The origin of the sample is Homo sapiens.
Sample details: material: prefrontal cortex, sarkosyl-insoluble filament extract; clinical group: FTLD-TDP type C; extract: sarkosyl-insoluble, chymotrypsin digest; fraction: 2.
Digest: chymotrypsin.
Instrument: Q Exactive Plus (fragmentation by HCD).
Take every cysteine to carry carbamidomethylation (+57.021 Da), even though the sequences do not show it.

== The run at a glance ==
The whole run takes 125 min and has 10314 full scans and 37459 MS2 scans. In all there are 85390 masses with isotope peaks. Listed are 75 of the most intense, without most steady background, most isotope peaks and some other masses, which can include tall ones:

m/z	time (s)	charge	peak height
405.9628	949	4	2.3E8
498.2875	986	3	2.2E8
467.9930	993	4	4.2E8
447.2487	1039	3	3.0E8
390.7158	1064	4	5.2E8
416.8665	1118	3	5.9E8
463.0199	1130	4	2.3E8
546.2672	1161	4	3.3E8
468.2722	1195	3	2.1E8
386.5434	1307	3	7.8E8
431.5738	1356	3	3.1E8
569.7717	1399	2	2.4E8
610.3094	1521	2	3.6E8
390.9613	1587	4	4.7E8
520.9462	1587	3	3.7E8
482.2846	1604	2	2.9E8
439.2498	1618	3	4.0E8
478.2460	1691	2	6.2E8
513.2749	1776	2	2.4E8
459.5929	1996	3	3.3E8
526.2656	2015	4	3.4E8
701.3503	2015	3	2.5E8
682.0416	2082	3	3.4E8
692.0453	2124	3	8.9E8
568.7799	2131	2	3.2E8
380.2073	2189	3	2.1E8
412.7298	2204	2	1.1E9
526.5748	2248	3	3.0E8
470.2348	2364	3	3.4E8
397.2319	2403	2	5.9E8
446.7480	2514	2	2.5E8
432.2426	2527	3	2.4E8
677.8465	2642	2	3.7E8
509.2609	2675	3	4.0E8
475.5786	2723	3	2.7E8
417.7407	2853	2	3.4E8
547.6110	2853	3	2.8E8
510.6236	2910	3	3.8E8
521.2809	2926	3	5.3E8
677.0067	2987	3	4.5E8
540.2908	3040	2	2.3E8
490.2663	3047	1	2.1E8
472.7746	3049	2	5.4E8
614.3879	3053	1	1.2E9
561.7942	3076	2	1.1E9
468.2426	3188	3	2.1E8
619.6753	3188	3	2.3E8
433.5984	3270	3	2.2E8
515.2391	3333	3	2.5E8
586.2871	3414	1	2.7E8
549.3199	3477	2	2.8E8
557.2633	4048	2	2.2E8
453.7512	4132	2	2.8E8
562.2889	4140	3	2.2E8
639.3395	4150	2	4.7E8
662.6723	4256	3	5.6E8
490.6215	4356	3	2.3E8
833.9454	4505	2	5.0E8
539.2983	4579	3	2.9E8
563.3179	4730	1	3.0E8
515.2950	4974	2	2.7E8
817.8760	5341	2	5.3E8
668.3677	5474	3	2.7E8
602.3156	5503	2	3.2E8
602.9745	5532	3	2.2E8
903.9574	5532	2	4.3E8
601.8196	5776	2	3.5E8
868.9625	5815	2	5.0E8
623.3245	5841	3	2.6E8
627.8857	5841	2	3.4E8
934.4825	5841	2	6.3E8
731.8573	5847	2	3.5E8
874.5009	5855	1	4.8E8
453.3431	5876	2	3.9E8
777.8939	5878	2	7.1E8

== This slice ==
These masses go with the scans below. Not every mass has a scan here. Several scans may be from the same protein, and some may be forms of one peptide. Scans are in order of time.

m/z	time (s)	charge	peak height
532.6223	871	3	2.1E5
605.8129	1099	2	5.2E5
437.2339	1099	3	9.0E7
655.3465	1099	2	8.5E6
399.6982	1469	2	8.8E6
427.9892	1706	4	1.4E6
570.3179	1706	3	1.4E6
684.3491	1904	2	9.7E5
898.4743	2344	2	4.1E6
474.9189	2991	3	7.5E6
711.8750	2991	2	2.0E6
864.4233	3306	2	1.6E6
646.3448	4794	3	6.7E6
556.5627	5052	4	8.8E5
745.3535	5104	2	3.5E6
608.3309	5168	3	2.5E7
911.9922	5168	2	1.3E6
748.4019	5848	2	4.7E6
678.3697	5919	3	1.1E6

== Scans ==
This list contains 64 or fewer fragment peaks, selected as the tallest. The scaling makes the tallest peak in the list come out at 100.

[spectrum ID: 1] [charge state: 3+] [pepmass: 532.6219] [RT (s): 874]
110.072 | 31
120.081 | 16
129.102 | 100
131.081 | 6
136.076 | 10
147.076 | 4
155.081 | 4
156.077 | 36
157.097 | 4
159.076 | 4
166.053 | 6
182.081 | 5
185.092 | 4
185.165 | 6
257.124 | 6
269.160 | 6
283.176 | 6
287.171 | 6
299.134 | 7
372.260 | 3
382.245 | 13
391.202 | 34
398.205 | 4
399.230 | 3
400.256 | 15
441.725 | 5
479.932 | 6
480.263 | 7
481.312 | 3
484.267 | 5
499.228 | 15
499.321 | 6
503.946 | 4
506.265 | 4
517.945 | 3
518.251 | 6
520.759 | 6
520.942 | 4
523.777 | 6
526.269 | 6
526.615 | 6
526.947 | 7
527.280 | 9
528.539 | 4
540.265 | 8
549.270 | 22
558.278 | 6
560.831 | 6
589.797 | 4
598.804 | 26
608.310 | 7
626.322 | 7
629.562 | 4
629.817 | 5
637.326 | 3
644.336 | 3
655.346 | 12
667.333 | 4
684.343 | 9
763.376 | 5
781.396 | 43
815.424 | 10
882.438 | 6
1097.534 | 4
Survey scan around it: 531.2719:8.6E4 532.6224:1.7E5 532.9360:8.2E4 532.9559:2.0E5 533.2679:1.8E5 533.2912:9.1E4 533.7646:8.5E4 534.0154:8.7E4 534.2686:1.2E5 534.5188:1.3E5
Peak labels:
  156.077 y1
  257.124 y2
  499.228 y5
  684.343 y7
  781.396 y8
  391.202 y8^2
  882.438 y9
  441.725 y9^2
  520.759 y11^2
  1097.534 y12
  549.270 y12^2
  598.804 y13^2
  655.346 y14^2
  479.932 y15^3
  159.076 b2
  287.171 b3
  400.256 b4
  499.321 b5
  540.265 y12-H2O^2
  589.797 y13-H2O^2
  269.160 b3-H2O
  382.245 b4-H2O
  481.312 b5-H2O
  399.230 b9-H2O^2
  131.081 a2
  372.260 a4
  526.615 prec-H2O^3
  526.947 prec-NH3^3
  129.102 internal VG-CO
  155.081 internal PG
  157.097 internal VG
  283.176 internal PGK
  110.072 imm(H)
  480.263 y15^3 iso1
  527.280 prec-NH3^3 iso1
Sequence: GTKLVGGTTPGKGGQTH
Assignment confidence: near certain
From: Succinate--CoA ligase [ADP/GDP-forming] subunit alpha, mitochondrial (SUCLG1, P53597)

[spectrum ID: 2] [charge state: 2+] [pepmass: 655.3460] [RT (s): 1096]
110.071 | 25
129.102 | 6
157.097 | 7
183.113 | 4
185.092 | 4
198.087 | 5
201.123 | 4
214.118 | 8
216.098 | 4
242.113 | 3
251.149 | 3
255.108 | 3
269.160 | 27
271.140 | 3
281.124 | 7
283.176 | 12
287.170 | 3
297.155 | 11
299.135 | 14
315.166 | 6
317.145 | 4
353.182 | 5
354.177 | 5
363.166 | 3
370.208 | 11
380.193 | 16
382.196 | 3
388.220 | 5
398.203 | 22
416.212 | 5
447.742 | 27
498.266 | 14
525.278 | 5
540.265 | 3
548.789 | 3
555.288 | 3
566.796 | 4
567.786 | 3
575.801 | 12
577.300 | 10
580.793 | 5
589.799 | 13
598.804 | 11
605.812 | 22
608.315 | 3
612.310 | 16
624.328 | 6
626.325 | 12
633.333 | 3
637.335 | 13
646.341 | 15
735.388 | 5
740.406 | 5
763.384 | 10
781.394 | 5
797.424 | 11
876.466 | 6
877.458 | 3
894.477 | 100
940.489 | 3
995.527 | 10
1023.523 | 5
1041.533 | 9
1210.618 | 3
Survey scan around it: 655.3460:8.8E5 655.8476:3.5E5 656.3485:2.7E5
Peak labels:
  269.160 y2
  370.208 y3
  498.266 y4
  555.288 y5
  612.310 y6
  740.406 y7
  797.424 y8
  894.477 y9
  447.742 y9^2
  995.527 y10
  548.789 y11^2
  577.300 y12^2
  1210.618 y13
  605.812 y13^2
  157.097 b2
  214.118 b3
  315.166 b4
  416.212 b5
  940.489 b11
  1041.533 b12
  589.799 b13^2
  251.149 y2-H2O
  876.466 y9-H2O
  877.458 y9-NH3
  297.155 b4-H2O
  398.203 b5-H2O
  1023.523 b12-H2O
  580.793 b13-H2O^2
  129.102 a2
  287.170 a4
  388.220 a5
  646.341 prec-H2O^2
  198.087 internal GGT-H2O
  216.098 internal GGT
  283.176 internal PGK
  317.145 internal GGTT
  525.278 internal PGKGGQ
  110.071 imm(H)
Sequence: VGGTTPGKGGQTHL
Assignment confidence: near certain
From: Succinate--CoA ligase [ADP/GDP-forming] subunit alpha, mitochondrial (SUCLG1, P53597)

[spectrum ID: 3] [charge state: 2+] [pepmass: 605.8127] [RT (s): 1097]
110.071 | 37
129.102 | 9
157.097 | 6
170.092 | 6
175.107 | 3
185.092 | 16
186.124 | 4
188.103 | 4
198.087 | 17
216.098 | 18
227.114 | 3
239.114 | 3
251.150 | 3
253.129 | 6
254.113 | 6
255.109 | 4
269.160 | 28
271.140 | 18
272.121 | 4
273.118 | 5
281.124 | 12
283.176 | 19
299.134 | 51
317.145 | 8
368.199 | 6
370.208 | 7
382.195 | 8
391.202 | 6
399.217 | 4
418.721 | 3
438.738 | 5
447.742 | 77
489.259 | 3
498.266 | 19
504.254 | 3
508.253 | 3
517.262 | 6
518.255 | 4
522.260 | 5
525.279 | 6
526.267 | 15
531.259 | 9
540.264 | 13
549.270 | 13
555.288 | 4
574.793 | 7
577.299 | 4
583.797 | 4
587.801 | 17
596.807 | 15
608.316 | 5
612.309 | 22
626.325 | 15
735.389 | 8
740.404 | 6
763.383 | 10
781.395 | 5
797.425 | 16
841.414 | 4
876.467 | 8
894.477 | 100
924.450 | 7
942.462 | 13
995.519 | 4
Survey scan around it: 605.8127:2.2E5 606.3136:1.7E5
Compared with scan 2, this peptide measures about 99.07 Da lighter. The two peak together, so the shorter may have broken off the longer in the ion source. The peaks in common include scan 2's y5, y6, y7, y8, y9, y9^2, y10 and y12^2. Moved by the same mass, divided by the ion's charge: scan 2's b4 to 216.098 (b3 here), b5 to 317.145 (b4 here), b11 to 841.414 (b10 here), b12 to 942.462 (b11 here), b13^2 to 540.264 (b12^2 here).
Peak labels:
  269.160 y2
  370.208 y3
  498.266 y4
  555.288 y5
  612.309 y6
  740.404 y7
  797.425 y8
  399.217 y8^2
  894.477 y9
  447.742 y9^2
  995.519 y10
  577.299 y12^2
  216.098 b3
  317.145 b4
  841.414 b10
  942.462 b11
  540.264 b12^2
  251.150 y2-H2O
  876.467 y9-H2O
  438.738 y9-H2O^2
  489.259 y10-H2O^2
  198.087 b3-H2O
  299.134 b4-H2O
  924.450 b11-H2O
  531.259 b12-H2O^2
  188.103 a3
  596.807 prec-H2O^2
  186.124 internal GK
  239.114 internal TH
  283.176 internal PGK
  525.279 internal PGKGGQ
  110.071 imm(H)
Sequence: GGTTPGKGGQTHL
Assignment confidence: near certain
From: Succinate--CoA ligase [ADP/GDP-forming] subunit alpha, mitochondrial (SUCLG1, P53597)

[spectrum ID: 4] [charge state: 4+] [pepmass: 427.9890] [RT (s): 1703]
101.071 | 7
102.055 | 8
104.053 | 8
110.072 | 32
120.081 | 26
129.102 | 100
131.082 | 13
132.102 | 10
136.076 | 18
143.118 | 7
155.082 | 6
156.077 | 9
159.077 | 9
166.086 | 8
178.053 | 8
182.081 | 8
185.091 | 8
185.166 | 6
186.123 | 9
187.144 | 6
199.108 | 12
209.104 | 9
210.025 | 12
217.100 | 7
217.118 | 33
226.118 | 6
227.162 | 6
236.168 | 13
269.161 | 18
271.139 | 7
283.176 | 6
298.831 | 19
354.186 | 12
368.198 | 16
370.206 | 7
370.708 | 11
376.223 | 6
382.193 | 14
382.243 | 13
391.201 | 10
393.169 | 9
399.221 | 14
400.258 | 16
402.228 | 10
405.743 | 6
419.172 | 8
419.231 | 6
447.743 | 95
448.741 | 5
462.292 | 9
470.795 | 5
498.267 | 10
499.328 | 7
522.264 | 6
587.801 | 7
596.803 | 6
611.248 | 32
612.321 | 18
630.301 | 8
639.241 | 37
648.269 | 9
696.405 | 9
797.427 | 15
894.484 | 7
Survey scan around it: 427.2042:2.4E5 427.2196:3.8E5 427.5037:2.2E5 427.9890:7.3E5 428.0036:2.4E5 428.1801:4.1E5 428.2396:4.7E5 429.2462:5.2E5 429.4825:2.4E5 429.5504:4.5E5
Compared with scan 1, the neutral mass is about 113.08 Da heavier. The peaks in common include that scan's b2, b4 and b5. Moved by the same mass: scan 1's y1 to 269.161 (y2 here), y2 to 370.206 (y3 here), y5 to 612.321 (y6 here), y7 to 797.427 (y8 here), y8 to 894.484 (y9 here).
Peak labels:
  132.102 y1
  269.161 y2
  370.206 y3
  498.267 y4
  612.321 y6
  370.708 y7^2
  797.427 y8
  399.221 y8^2
  894.484 y9
  447.743 y9^2
  298.831 y9^3
  159.077 b2
  400.258 b4
  499.328 b5
  596.803 y13-H2O^2
  382.243 b4-H2O
  696.405 b8-H2O
  131.082 a2
  283.176 internal PGK
  101.071 imm(Q)
  110.072 imm(H)
Sequence: GTKLVGGTTPGKGGQTHL
Assignment confidence: near certain
From: Succinate--CoA ligase [ADP/GDP-forming] subunit alpha, mitochondrial (SUCLG1, P53597)

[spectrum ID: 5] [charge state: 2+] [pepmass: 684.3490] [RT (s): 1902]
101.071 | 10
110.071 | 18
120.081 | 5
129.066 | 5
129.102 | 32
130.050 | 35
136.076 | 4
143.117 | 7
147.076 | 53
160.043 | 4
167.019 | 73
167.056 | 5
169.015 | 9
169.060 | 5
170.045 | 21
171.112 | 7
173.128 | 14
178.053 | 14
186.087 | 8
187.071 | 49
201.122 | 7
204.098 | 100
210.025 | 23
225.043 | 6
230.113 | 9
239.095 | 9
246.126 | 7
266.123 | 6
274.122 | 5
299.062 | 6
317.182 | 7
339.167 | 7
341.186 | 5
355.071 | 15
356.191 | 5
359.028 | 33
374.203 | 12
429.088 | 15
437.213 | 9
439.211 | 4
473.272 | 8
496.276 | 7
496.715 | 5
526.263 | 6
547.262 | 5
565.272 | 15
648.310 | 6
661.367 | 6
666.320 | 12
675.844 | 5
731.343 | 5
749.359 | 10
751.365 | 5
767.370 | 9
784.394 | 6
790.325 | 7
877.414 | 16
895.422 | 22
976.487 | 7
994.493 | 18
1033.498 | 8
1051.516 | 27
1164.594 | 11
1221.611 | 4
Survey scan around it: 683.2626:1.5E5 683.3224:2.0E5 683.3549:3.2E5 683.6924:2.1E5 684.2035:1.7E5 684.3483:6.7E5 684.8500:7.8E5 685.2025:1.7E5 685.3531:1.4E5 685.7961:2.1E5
Peak labels:
  147.076 y1
  204.098 y2
  317.182 y3
  374.203 y4
  473.272 y5
  437.213 b4
  565.272 b5
  666.320 b6
  767.370 b7
  895.422 b8
  994.493 b9
  1051.516 b10
  526.263 b10^2
  1164.594 b11
  1221.611 b12
  129.066 y1-H2O
  130.050 y1-NH3
  186.087 y2-H2O
  187.071 y2-NH3
  356.191 y4-H2O
  547.262 b5-H2O
  648.310 b6-H2O
  749.359 b7-H2O
  877.414 b8-H2O
  439.211 b8-H2O^2
  976.487 b9-H2O
  1033.498 b10-H2O
  143.117 internal AV-CO
  171.112 internal AV
  230.113 internal QT
  266.123 internal HQ
  101.071 imm(Q)
  110.071 imm(H)
Sequence: EAVHQTTQVGLGQ
Assignment confidence: near certain
From: Succinate--CoA ligase [ADP/GDP-forming] subunit alpha, mitochondrial (SUCLG1, P53597)

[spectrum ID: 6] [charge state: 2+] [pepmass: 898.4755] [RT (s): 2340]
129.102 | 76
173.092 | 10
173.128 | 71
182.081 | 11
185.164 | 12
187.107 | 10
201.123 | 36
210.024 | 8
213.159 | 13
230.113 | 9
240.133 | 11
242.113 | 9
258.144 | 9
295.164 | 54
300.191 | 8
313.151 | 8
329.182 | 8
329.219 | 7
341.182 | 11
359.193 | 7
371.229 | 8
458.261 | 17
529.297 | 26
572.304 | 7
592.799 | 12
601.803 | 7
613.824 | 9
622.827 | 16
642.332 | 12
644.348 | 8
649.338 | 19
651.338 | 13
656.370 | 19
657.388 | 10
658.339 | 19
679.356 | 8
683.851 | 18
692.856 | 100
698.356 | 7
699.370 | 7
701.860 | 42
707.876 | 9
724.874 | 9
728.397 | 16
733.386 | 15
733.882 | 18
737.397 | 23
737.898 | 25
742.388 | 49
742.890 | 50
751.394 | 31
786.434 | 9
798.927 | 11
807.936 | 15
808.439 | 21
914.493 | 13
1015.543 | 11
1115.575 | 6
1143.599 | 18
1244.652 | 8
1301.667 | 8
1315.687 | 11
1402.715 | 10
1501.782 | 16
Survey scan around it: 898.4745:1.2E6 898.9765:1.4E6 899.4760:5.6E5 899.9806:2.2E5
Peak labels:
  182.081 y1
  295.164 y2
  201.123 b2
  329.219 b3
  458.261 b4
  529.297 b5
  657.388 b6
  786.434 b7
  914.493 b8
  1015.543 b9
  1143.599 b11
  572.304 b11^2
  1244.652 b12
  622.827 b12^2
  1315.687 b13
  658.339 b13^2
  1402.715 b14
  701.860 b14^2
  1501.782 b15
  751.394 b15^2
  807.936 b16^2
  613.824 b12-H2O^2
  649.338 b13-H2O^2
  692.856 b14-H2O^2
  742.388 b15-H2O^2
  798.927 b16-H2O^2
  173.128 a2
  173.092 internal AT
  185.164 internal VI-CO
  187.107 internal SV
  213.159 internal VI
  230.113 internal QT
  240.133 internal KE-H2O
  258.144 internal KE
  300.191 internal SVI
  329.182 internal KEA
  359.193 internal TASV
  371.229 internal ASVI
  742.890 b15-H2O^2 iso1
  808.439 b16^2 iso1
Sequence: TVKEAKEQTGATASVIY
Assignment confidence: near certain
From: Succinate--CoA ligase [ADP/GDP-forming] subunit alpha, mitochondrial (SUCLG1, P53597)

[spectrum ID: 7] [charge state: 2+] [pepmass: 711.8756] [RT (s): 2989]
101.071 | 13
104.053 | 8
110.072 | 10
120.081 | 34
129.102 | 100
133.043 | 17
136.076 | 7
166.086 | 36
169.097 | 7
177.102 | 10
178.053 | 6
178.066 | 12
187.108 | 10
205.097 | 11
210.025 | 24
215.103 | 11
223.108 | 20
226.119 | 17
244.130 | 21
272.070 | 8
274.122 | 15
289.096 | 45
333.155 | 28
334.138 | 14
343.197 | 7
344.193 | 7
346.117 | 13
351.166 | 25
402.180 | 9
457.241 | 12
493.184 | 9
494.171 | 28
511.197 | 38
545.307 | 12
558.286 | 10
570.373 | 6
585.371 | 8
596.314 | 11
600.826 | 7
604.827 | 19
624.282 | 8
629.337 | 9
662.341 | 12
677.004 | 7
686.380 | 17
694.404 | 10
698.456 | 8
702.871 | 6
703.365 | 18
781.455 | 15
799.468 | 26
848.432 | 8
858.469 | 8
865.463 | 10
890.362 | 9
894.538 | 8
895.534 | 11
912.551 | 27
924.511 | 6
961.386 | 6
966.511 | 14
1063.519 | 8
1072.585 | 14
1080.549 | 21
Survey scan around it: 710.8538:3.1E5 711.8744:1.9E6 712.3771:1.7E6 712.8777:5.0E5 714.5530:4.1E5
Peak labels:
  166.086 y1
  223.108 y2
  351.166 y3
  511.197 y4
  624.282 y5
  865.463 y7
  966.511 y8
  1080.549 y9
  604.827 y10^2
  662.341 y11^2
  215.103 b2
  343.197 b3
  457.241 b4
  558.286 b5
  686.380 b6
  799.468 b7
  912.551 b8
  1072.585 b9
  600.826 b10^2
  629.337 b11^2
  205.097 y2-H2O
  333.155 y3-H2O
  334.138 y3-NH3
  493.184 y4-H2O
  494.171 y4-NH3
  848.432 y7-NH3
  1063.519 y9-NH3
  596.314 y10-NH3^2
  781.455 b7-H2O
  894.538 b8-H2O
  187.108 a2
  702.871 prec-H2O^2
  703.365 prec-NH3^2
  244.130 internal DK
  274.122 internal IC
  289.096 internal CQ
  344.193 internal KNT
  346.117 internal CQG
  402.180 internal ICQ
  101.071 imm(Q)
  120.081 imm(F)
  133.043 imm(C(cam))
Sequence: VDKNTKIICQGF
Assignment confidence: near certain
From: Succinate--CoA ligase [ADP/GDP-forming] subunit alpha, mitochondrial (SUCLG1, P53597)

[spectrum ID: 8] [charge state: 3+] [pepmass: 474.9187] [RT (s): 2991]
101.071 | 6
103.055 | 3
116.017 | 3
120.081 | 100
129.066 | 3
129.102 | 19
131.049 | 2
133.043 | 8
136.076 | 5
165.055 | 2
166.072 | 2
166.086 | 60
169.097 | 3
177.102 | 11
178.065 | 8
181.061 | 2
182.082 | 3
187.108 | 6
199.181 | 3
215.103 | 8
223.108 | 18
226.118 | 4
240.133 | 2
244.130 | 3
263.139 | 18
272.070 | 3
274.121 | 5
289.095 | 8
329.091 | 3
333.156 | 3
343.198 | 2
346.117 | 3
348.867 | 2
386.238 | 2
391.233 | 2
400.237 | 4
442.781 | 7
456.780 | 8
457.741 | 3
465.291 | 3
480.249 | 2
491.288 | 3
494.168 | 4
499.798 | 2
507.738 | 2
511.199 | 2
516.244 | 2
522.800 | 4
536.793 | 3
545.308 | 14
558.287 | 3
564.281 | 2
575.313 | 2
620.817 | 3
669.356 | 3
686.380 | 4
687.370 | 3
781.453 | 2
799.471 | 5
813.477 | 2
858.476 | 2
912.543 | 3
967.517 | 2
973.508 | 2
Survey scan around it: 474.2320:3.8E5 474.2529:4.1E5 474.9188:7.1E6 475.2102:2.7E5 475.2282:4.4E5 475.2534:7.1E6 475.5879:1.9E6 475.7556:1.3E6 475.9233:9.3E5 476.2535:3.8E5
Same neutral mass as scan 7, at another charge and at about the same time. Shared peaks include scan 7's b3, b5, b6, b7, b8, y1, y2 and y4.
Peak labels:
  166.086 y1
  223.108 y2
  511.199 y4
  215.103 b2
  343.198 b3
  558.287 b5
  686.380 b6
  799.471 b7
  400.237 b7^2
  912.543 b8
  456.780 b8^2
  536.793 b9^2
  333.156 y3-H2O
  494.168 y4-NH3
  669.356 b6-NH3
  781.453 b7-H2O
  391.233 b7-H2O^2
  620.817 b11-NH3^2
  187.108 a2
  244.130 internal DK
  274.121 internal IC
  289.095 internal CQ
  346.117 internal CQG
  101.071 imm(Q)
  120.081 imm(F)
  133.043 imm(C(cam))
Sequence: VDKNTKIICQGF
Assignment confidence: near certain
From: Succinate--CoA ligase [ADP/GDP-forming] subunit alpha, mitochondrial (SUCLG1, P53597)

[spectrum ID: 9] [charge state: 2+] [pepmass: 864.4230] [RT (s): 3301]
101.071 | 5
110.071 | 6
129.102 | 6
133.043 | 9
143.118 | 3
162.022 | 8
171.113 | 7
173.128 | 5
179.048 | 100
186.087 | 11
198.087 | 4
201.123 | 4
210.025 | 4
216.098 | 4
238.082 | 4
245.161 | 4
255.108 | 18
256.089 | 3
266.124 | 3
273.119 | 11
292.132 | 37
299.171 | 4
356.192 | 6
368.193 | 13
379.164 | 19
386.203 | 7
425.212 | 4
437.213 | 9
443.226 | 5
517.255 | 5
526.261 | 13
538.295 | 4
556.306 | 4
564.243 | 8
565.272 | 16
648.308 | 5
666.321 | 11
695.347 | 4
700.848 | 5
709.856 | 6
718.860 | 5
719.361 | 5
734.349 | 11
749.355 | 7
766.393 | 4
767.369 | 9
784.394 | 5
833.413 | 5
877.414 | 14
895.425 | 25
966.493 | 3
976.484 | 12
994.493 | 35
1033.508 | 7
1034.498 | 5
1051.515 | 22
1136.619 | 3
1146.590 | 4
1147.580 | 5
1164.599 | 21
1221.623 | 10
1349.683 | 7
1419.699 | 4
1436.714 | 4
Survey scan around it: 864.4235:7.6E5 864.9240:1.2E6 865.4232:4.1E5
Relative to scan 5, the neutral mass is about 360.15 Da heavier. Recurring here: that scan's b6, b7, b8, b9, b10, b10^2, b11 and b12. Moved by the same mass: that scan's y2 to 564.243 (y5 here), y4 to 734.349 (y7 here), y5 to 833.413 (y8 here).
Peak labels:
  179.048 y1
  292.132 y2
  379.164 y3
  564.243 y5
  734.349 y7
  833.413 y8
  437.213 b4
  565.272 b5
  666.321 b6
  767.369 b7
  895.425 b8
  994.493 b9
  1051.515 b10
  526.261 b10^2
  1164.599 b11
  1221.623 b12
  1349.683 b13
  1436.714 b14
  718.860 b14^2
  648.308 b6-H2O
  749.355 b7-H2O
  877.414 b8-H2O
  976.484 b9-H2O
  1033.508 b10-H2O
  517.255 b10-H2O^2
  1146.590 b11-H2O
  1147.580 b11-NH3
  709.856 b14-H2O^2
  766.393 b15-H2O^2
  966.493 a9
  143.118 internal AV-CO
  171.113 internal AV
  173.128 internal SL-CO
  186.087 internal GQ
  198.087 internal QS-H2O
  201.123 internal SL
  216.098 internal QS
  255.108 internal GQS-H2O
  266.124 internal HQ
  273.119 internal GQS
  299.171 internal LGQ
  356.192 internal GLGQ
  386.203 internal TQVG
  101.071 imm(Q)
  110.071 imm(H)
  133.043 imm(C(cam))
  719.361 b14^2 iso1
Sequence: EAVHQTTQVGLGQSLC
Assignment confidence: near certain
From: Succinate--CoA ligase [ADP/GDP-forming] subunit alpha, mitochondrial (SUCLG1, P53597)

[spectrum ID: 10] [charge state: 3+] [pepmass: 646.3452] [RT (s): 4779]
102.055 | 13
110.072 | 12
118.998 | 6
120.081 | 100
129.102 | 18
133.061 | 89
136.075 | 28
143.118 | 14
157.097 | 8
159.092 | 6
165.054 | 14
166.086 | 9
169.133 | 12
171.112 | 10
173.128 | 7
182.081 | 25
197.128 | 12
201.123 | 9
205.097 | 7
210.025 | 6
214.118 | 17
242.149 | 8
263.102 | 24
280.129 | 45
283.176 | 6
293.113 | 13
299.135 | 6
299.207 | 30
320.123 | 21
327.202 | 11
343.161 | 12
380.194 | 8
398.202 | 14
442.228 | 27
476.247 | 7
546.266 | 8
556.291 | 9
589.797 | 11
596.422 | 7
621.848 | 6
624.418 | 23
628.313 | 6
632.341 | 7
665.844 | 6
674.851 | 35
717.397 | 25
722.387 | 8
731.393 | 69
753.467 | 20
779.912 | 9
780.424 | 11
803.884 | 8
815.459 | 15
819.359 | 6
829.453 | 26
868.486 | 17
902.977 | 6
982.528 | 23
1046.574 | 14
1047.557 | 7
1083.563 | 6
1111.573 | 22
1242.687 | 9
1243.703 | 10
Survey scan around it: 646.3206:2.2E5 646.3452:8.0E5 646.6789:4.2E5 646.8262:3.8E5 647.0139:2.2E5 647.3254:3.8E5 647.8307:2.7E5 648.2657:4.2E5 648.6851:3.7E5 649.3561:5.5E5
Compared with scan 2, the neutral mass is about 627.34 Da heavier. Recurring here: that scan's b2, b3 and b13^2.
Peak labels:
  133.061 y1
  280.129 y2
  476.247 y4
  157.097 b2
  214.118 b3
  589.797 b13^2
  674.851 b15^2
  731.393 b16^2
  779.912 b17^2
  829.453 b18^2
  263.102 y2-NH3
  398.202 b5-H2O
  665.844 b15-H2O^2
  722.387 b16-H2O^2
  129.102 a2
  143.118 internal LG-CO
  169.133 internal PV-CO
  171.112 internal LG
  197.128 internal PV
  283.176 internal PGK
  110.072 imm(H)
  120.081 imm(F)
Sequence: VGGTTPGKGGQTHLGLPVFN
Assignment confidence: very likely
From: Succinate--CoA ligase [ADP/GDP-forming] subunit alpha, mitochondrial (SUCLG1, P53597)

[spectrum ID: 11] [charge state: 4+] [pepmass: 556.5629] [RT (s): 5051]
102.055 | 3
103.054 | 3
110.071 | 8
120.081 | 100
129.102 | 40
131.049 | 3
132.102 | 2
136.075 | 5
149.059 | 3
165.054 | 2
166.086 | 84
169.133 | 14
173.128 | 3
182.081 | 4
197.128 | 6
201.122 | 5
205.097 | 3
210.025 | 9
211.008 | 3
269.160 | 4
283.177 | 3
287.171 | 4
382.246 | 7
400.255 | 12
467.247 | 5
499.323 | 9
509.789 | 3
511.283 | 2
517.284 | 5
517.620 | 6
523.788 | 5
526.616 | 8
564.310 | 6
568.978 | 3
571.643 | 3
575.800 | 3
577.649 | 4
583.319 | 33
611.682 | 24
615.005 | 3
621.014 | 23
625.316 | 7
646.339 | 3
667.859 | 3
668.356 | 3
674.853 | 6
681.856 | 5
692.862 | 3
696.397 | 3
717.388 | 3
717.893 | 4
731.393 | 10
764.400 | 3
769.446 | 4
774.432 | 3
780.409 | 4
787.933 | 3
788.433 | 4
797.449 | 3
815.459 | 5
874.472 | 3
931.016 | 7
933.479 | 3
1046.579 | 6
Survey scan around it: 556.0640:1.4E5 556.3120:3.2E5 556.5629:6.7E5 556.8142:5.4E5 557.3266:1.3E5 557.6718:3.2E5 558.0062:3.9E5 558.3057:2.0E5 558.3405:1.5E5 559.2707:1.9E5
Peak labels:
  166.086 y1
  287.171 b3
  400.255 b4
  499.323 b5
  815.459 b9
  526.616 b17^3
  564.310 b18^3
  874.472 b19^2
  583.319 b19^3
  931.016 b20^2
  621.014 b20^3
  269.160 b3-H2O
  382.246 b4-H2O
  696.397 b8-H2O
  797.449 b9-H2O
  780.409 b17-H2O^2
  169.133 internal PV-CO
  197.128 internal PV
  283.177 internal PGK
  110.071 imm(H)
  120.081 imm(F)
Sequence: GTKLVGGTTPGKGGQTHLGLPVF isolated at M+1
Assignment confidence: very likely
From: Succinate--CoA ligase [ADP/GDP-forming] subunit alpha, mitochondrial (SUCLG1, P53597)

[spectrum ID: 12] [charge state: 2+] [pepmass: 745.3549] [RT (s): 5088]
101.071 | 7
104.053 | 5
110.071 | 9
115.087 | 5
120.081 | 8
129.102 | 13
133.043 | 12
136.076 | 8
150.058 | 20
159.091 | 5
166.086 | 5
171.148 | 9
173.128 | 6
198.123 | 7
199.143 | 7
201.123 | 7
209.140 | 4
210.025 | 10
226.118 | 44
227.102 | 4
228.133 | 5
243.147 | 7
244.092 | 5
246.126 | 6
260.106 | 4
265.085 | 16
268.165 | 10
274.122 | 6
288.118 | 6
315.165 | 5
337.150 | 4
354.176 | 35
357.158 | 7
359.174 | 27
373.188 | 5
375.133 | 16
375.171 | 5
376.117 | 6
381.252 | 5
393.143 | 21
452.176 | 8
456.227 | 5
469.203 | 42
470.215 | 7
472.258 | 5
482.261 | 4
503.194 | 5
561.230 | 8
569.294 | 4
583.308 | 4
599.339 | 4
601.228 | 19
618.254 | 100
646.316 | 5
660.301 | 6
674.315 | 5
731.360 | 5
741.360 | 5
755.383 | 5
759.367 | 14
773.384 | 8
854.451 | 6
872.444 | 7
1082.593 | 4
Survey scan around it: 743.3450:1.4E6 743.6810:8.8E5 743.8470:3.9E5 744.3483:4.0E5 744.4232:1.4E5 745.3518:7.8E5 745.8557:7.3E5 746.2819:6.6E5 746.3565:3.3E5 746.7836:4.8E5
Peak labels:
  150.058 y1
  265.085 y2
  393.143 y3
  618.254 y5
  199.143 b2
  359.174 b3
  472.258 b4
  759.367 b7
  375.133 y3-H2O
  376.117 y3-NH3
  503.194 y4-H2O
  601.228 y5-NH3
  741.360 b7-H2O
  171.148 a2
  198.123 internal PQ-CO
  226.118 internal PQ
  244.092 internal QD
  246.126 internal CI-CO
  260.106 internal VC
  268.165 internal GIP
  274.122 internal CI
  288.118 internal TEG
  354.176 internal PQQ
  357.158 internal CIT-H2O
  373.188 internal VCI
  375.171 internal CIT
  469.203 internal PQQD
  101.071 imm(Q)
  104.053 imm(M)
  133.043 imm(C(cam))
Sequence: VVCITEGIPQQDM
Assignment confidence: near certain
From: Succinate--CoA ligase [ADP/GDP-forming] subunit alpha, mitochondrial (SUCLG1, P53597)

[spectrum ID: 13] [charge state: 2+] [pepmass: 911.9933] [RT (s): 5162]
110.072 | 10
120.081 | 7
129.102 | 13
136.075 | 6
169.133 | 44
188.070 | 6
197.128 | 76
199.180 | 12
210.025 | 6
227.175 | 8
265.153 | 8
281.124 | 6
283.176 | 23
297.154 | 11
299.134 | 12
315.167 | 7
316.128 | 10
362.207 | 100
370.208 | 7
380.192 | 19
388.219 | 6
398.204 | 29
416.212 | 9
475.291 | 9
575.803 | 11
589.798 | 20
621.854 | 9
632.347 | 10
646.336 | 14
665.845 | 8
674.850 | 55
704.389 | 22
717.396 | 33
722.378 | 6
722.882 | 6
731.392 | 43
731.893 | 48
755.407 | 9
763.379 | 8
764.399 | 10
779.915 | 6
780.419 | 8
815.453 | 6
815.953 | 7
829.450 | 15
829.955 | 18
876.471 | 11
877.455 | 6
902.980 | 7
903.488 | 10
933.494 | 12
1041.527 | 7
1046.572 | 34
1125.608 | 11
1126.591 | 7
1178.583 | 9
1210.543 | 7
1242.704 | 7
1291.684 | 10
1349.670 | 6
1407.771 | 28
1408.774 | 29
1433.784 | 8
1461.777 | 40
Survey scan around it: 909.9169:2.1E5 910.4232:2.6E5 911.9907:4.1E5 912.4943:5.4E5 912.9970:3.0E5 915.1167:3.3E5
Against scan 10, this peptide measures about 114.04 Da lighter. Recurring here: that scan's b13^2, b15^2, b16^2, b17^2 and b18^2. Shifted by that mass: scan 10's y4 to 362.207 (y3 here).
Peak labels:
  265.153 y2
  362.207 y3
  475.291 y4
  1125.608 y11
  1407.771 y14
  704.389 y14^2
  315.167 b4
  416.212 b5
  755.407 b9
  1041.527 b12
  1178.583 b13
  589.798 b13^2
  1291.684 b14
  646.336 b14^2
  674.850 b15^2
  1461.777 b16
  731.392 b16^2
  779.915 b17^2
  829.450 b18^2
  297.154 b4-H2O
  398.204 b5-H2O
  665.845 b15-H2O^2
  722.378 b16-H2O^2
  722.882 b16-NH3^2
  129.102 a2
  388.219 a5
  1433.784 a16
  902.980 prec-H2O^2
  903.488 prec-NH3^2
  169.133 internal PV-CO
  197.128 internal PV
  283.176 internal PGK
  110.072 imm(H)
  120.081 imm(F)
  731.893 b16^2 iso1
  780.419 b17^2 iso1
  829.955 b18^2 iso1
  1408.774 y14 iso1
Sequence: VGGTTPGKGGQTHLGLPVF
Assignment confidence: near certain
From: Succinate--CoA ligase [ADP/GDP-forming] subunit alpha, mitochondrial (SUCLG1, P53597)

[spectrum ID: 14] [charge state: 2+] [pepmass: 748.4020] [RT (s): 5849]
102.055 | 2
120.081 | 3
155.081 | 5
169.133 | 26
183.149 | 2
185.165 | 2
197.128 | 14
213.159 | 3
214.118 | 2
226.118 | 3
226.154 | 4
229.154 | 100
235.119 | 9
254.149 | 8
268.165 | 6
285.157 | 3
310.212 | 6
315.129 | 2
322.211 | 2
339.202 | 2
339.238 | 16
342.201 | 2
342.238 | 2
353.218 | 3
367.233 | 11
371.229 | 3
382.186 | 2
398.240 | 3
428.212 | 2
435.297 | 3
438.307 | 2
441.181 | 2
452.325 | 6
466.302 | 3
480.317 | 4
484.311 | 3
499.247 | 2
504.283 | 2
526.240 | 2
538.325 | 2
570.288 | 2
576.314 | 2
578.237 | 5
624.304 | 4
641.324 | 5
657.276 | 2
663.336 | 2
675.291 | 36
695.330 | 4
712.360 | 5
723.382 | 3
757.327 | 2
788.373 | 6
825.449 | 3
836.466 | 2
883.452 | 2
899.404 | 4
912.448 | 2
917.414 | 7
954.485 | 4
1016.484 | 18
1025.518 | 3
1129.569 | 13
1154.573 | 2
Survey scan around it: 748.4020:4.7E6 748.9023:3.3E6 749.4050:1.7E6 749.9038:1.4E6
Peak labels:
  229.154 y2
  342.238 y3
  214.118 b3
  285.157 b4
  398.240 b5
  641.324 b7
  712.360 b8
  825.449 b9
  954.485 b10
  1025.518 b11
  1154.573 b12
  624.304 b7-NH3
  695.330 b8-NH3
  315.129 internal NEA
  428.212 internal AINE
  102.055 imm(E)
Sequence: AAAAINEAIEAEIPL
Assignment confidence: near certain
From: Succinate--CoA ligase [ADP/GDP-forming] subunit alpha, mitochondrial (SUCLG1, P53597)
Probably mixed in: LGPVIVEIPHFGSM (2+, m/z 748.40): b3 268.165, b4 367.233, y4 441.181, b5 480.317, y5 578.237, y6 675.291, y7 788.373, y8 917.414, y9 1016.484, y10 1129.569

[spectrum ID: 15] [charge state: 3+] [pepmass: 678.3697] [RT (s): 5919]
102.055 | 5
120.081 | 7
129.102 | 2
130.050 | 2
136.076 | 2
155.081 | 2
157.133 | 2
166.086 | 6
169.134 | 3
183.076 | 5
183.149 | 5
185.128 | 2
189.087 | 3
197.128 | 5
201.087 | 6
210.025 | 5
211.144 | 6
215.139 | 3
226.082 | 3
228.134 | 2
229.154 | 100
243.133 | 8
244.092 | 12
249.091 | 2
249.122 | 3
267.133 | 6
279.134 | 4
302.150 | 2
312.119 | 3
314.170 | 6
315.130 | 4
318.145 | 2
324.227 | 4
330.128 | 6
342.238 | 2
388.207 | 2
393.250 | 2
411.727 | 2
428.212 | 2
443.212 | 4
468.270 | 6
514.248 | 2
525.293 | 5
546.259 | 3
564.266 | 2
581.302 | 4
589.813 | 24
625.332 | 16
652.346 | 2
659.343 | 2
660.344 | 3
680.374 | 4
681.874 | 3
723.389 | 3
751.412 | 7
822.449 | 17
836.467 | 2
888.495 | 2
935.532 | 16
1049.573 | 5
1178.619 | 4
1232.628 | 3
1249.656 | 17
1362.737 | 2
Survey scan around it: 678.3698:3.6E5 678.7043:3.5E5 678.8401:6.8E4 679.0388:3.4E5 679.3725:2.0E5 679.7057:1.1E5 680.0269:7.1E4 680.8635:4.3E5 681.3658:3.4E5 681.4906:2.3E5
Relative to scan 14, the neutral mass is about 537.30 Da heavier. Recurring here: scan 14's y2 and y3. Shifted by that mass: scan 14's b3 to 751.412 (b8 here), b4 to 822.449 (b9 here), b5 to 935.532 (b10 here), b7 to 1178.619 (b12 here), b8 to 1249.656 (b13 here).
Peak labels:
  229.154 y2
  342.238 y3
  197.128 b2
  680.374 b7
  751.412 b8
  822.449 b9
  935.532 b10
  1049.573 b11
  1178.619 b12
  1249.656 b13
  1362.737 b14
  211.144 y2-H2O
  324.227 y3-H2O
  1232.628 b13-NH3
  169.134 a2
  157.133 internal AI-CO
  183.076 internal EA-H2O
  185.128 internal AI
  201.087 internal EA
  215.139 internal IE-CO
  226.082 internal NE-H2O
  228.134 internal IN
  243.133 internal IE
  244.092 internal NE
  312.119 internal EAE-H2O
  314.170 internal EAI
  315.130 internal NEA
  330.128 internal EAE
  428.212 internal AINE
  443.212 internal EAIE
  102.055 imm(E)
  120.081 imm(F)
Sequence: VPPPFAAAAINEAIEAEIPL
Assignment confidence: near certain
From: Succinate--CoA ligase [ADP/GDP-forming] subunit alpha, mitochondrial (SUCLG1, P53597)

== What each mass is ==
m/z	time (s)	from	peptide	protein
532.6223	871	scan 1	GTKLVGGTTPGKGGQTH	SUCLG1
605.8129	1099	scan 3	GGTTPGKGGQTHL	SUCLG1
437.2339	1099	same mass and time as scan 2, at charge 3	VGGTTPGKGGQTHL	SUCLG1
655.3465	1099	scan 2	VGGTTPGKGGQTHL	SUCLG1
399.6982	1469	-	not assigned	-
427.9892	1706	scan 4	GTKLVGGTTPGKGGQTHL	SUCLG1
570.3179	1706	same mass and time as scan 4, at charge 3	GTKLVGGTTPGKGGQTHL	SUCLG1
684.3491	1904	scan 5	EAVHQTTQVGLGQ	SUCLG1
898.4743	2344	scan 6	TVKEAKEQTGATASVIY	SUCLG1
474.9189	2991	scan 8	VDKNTKIICQGF	SUCLG1
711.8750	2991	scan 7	VDKNTKIICQGF	SUCLG1
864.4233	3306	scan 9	EAVHQTTQVGLGQSLC	SUCLG1
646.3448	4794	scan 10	VGGTTPGKGGQTHLGLPVFN	SUCLG1
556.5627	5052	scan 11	GTKLVGGTTPGKGGQTHLGLPVF isolated at M+1	SUCLG1
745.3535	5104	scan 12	VVCITEGIPQQDM	SUCLG1
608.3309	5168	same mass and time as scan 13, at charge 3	VGGTTPGKGGQTHLGLPVF	SUCLG1
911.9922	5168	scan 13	VGGTTPGKGGQTHLGLPVF	SUCLG1
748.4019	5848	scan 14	AAAAINEAIEAEIPL	SUCLG1
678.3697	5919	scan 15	VPPPFAAAAINEAIEAEIPL	SUCLG1

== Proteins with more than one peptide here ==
- Scans 1, 2, 3, 4, 5, 6, 7, 8, 9, 10, 11, 12, 13, 14 and 15: 14 peptides of Succinate--CoA ligase [ADP/GDP-forming] subunit alpha, mitochondrial (SUCLG1, P53597). These scans cover residues 52-63, 79-152 and 208-223 of its 346 residues.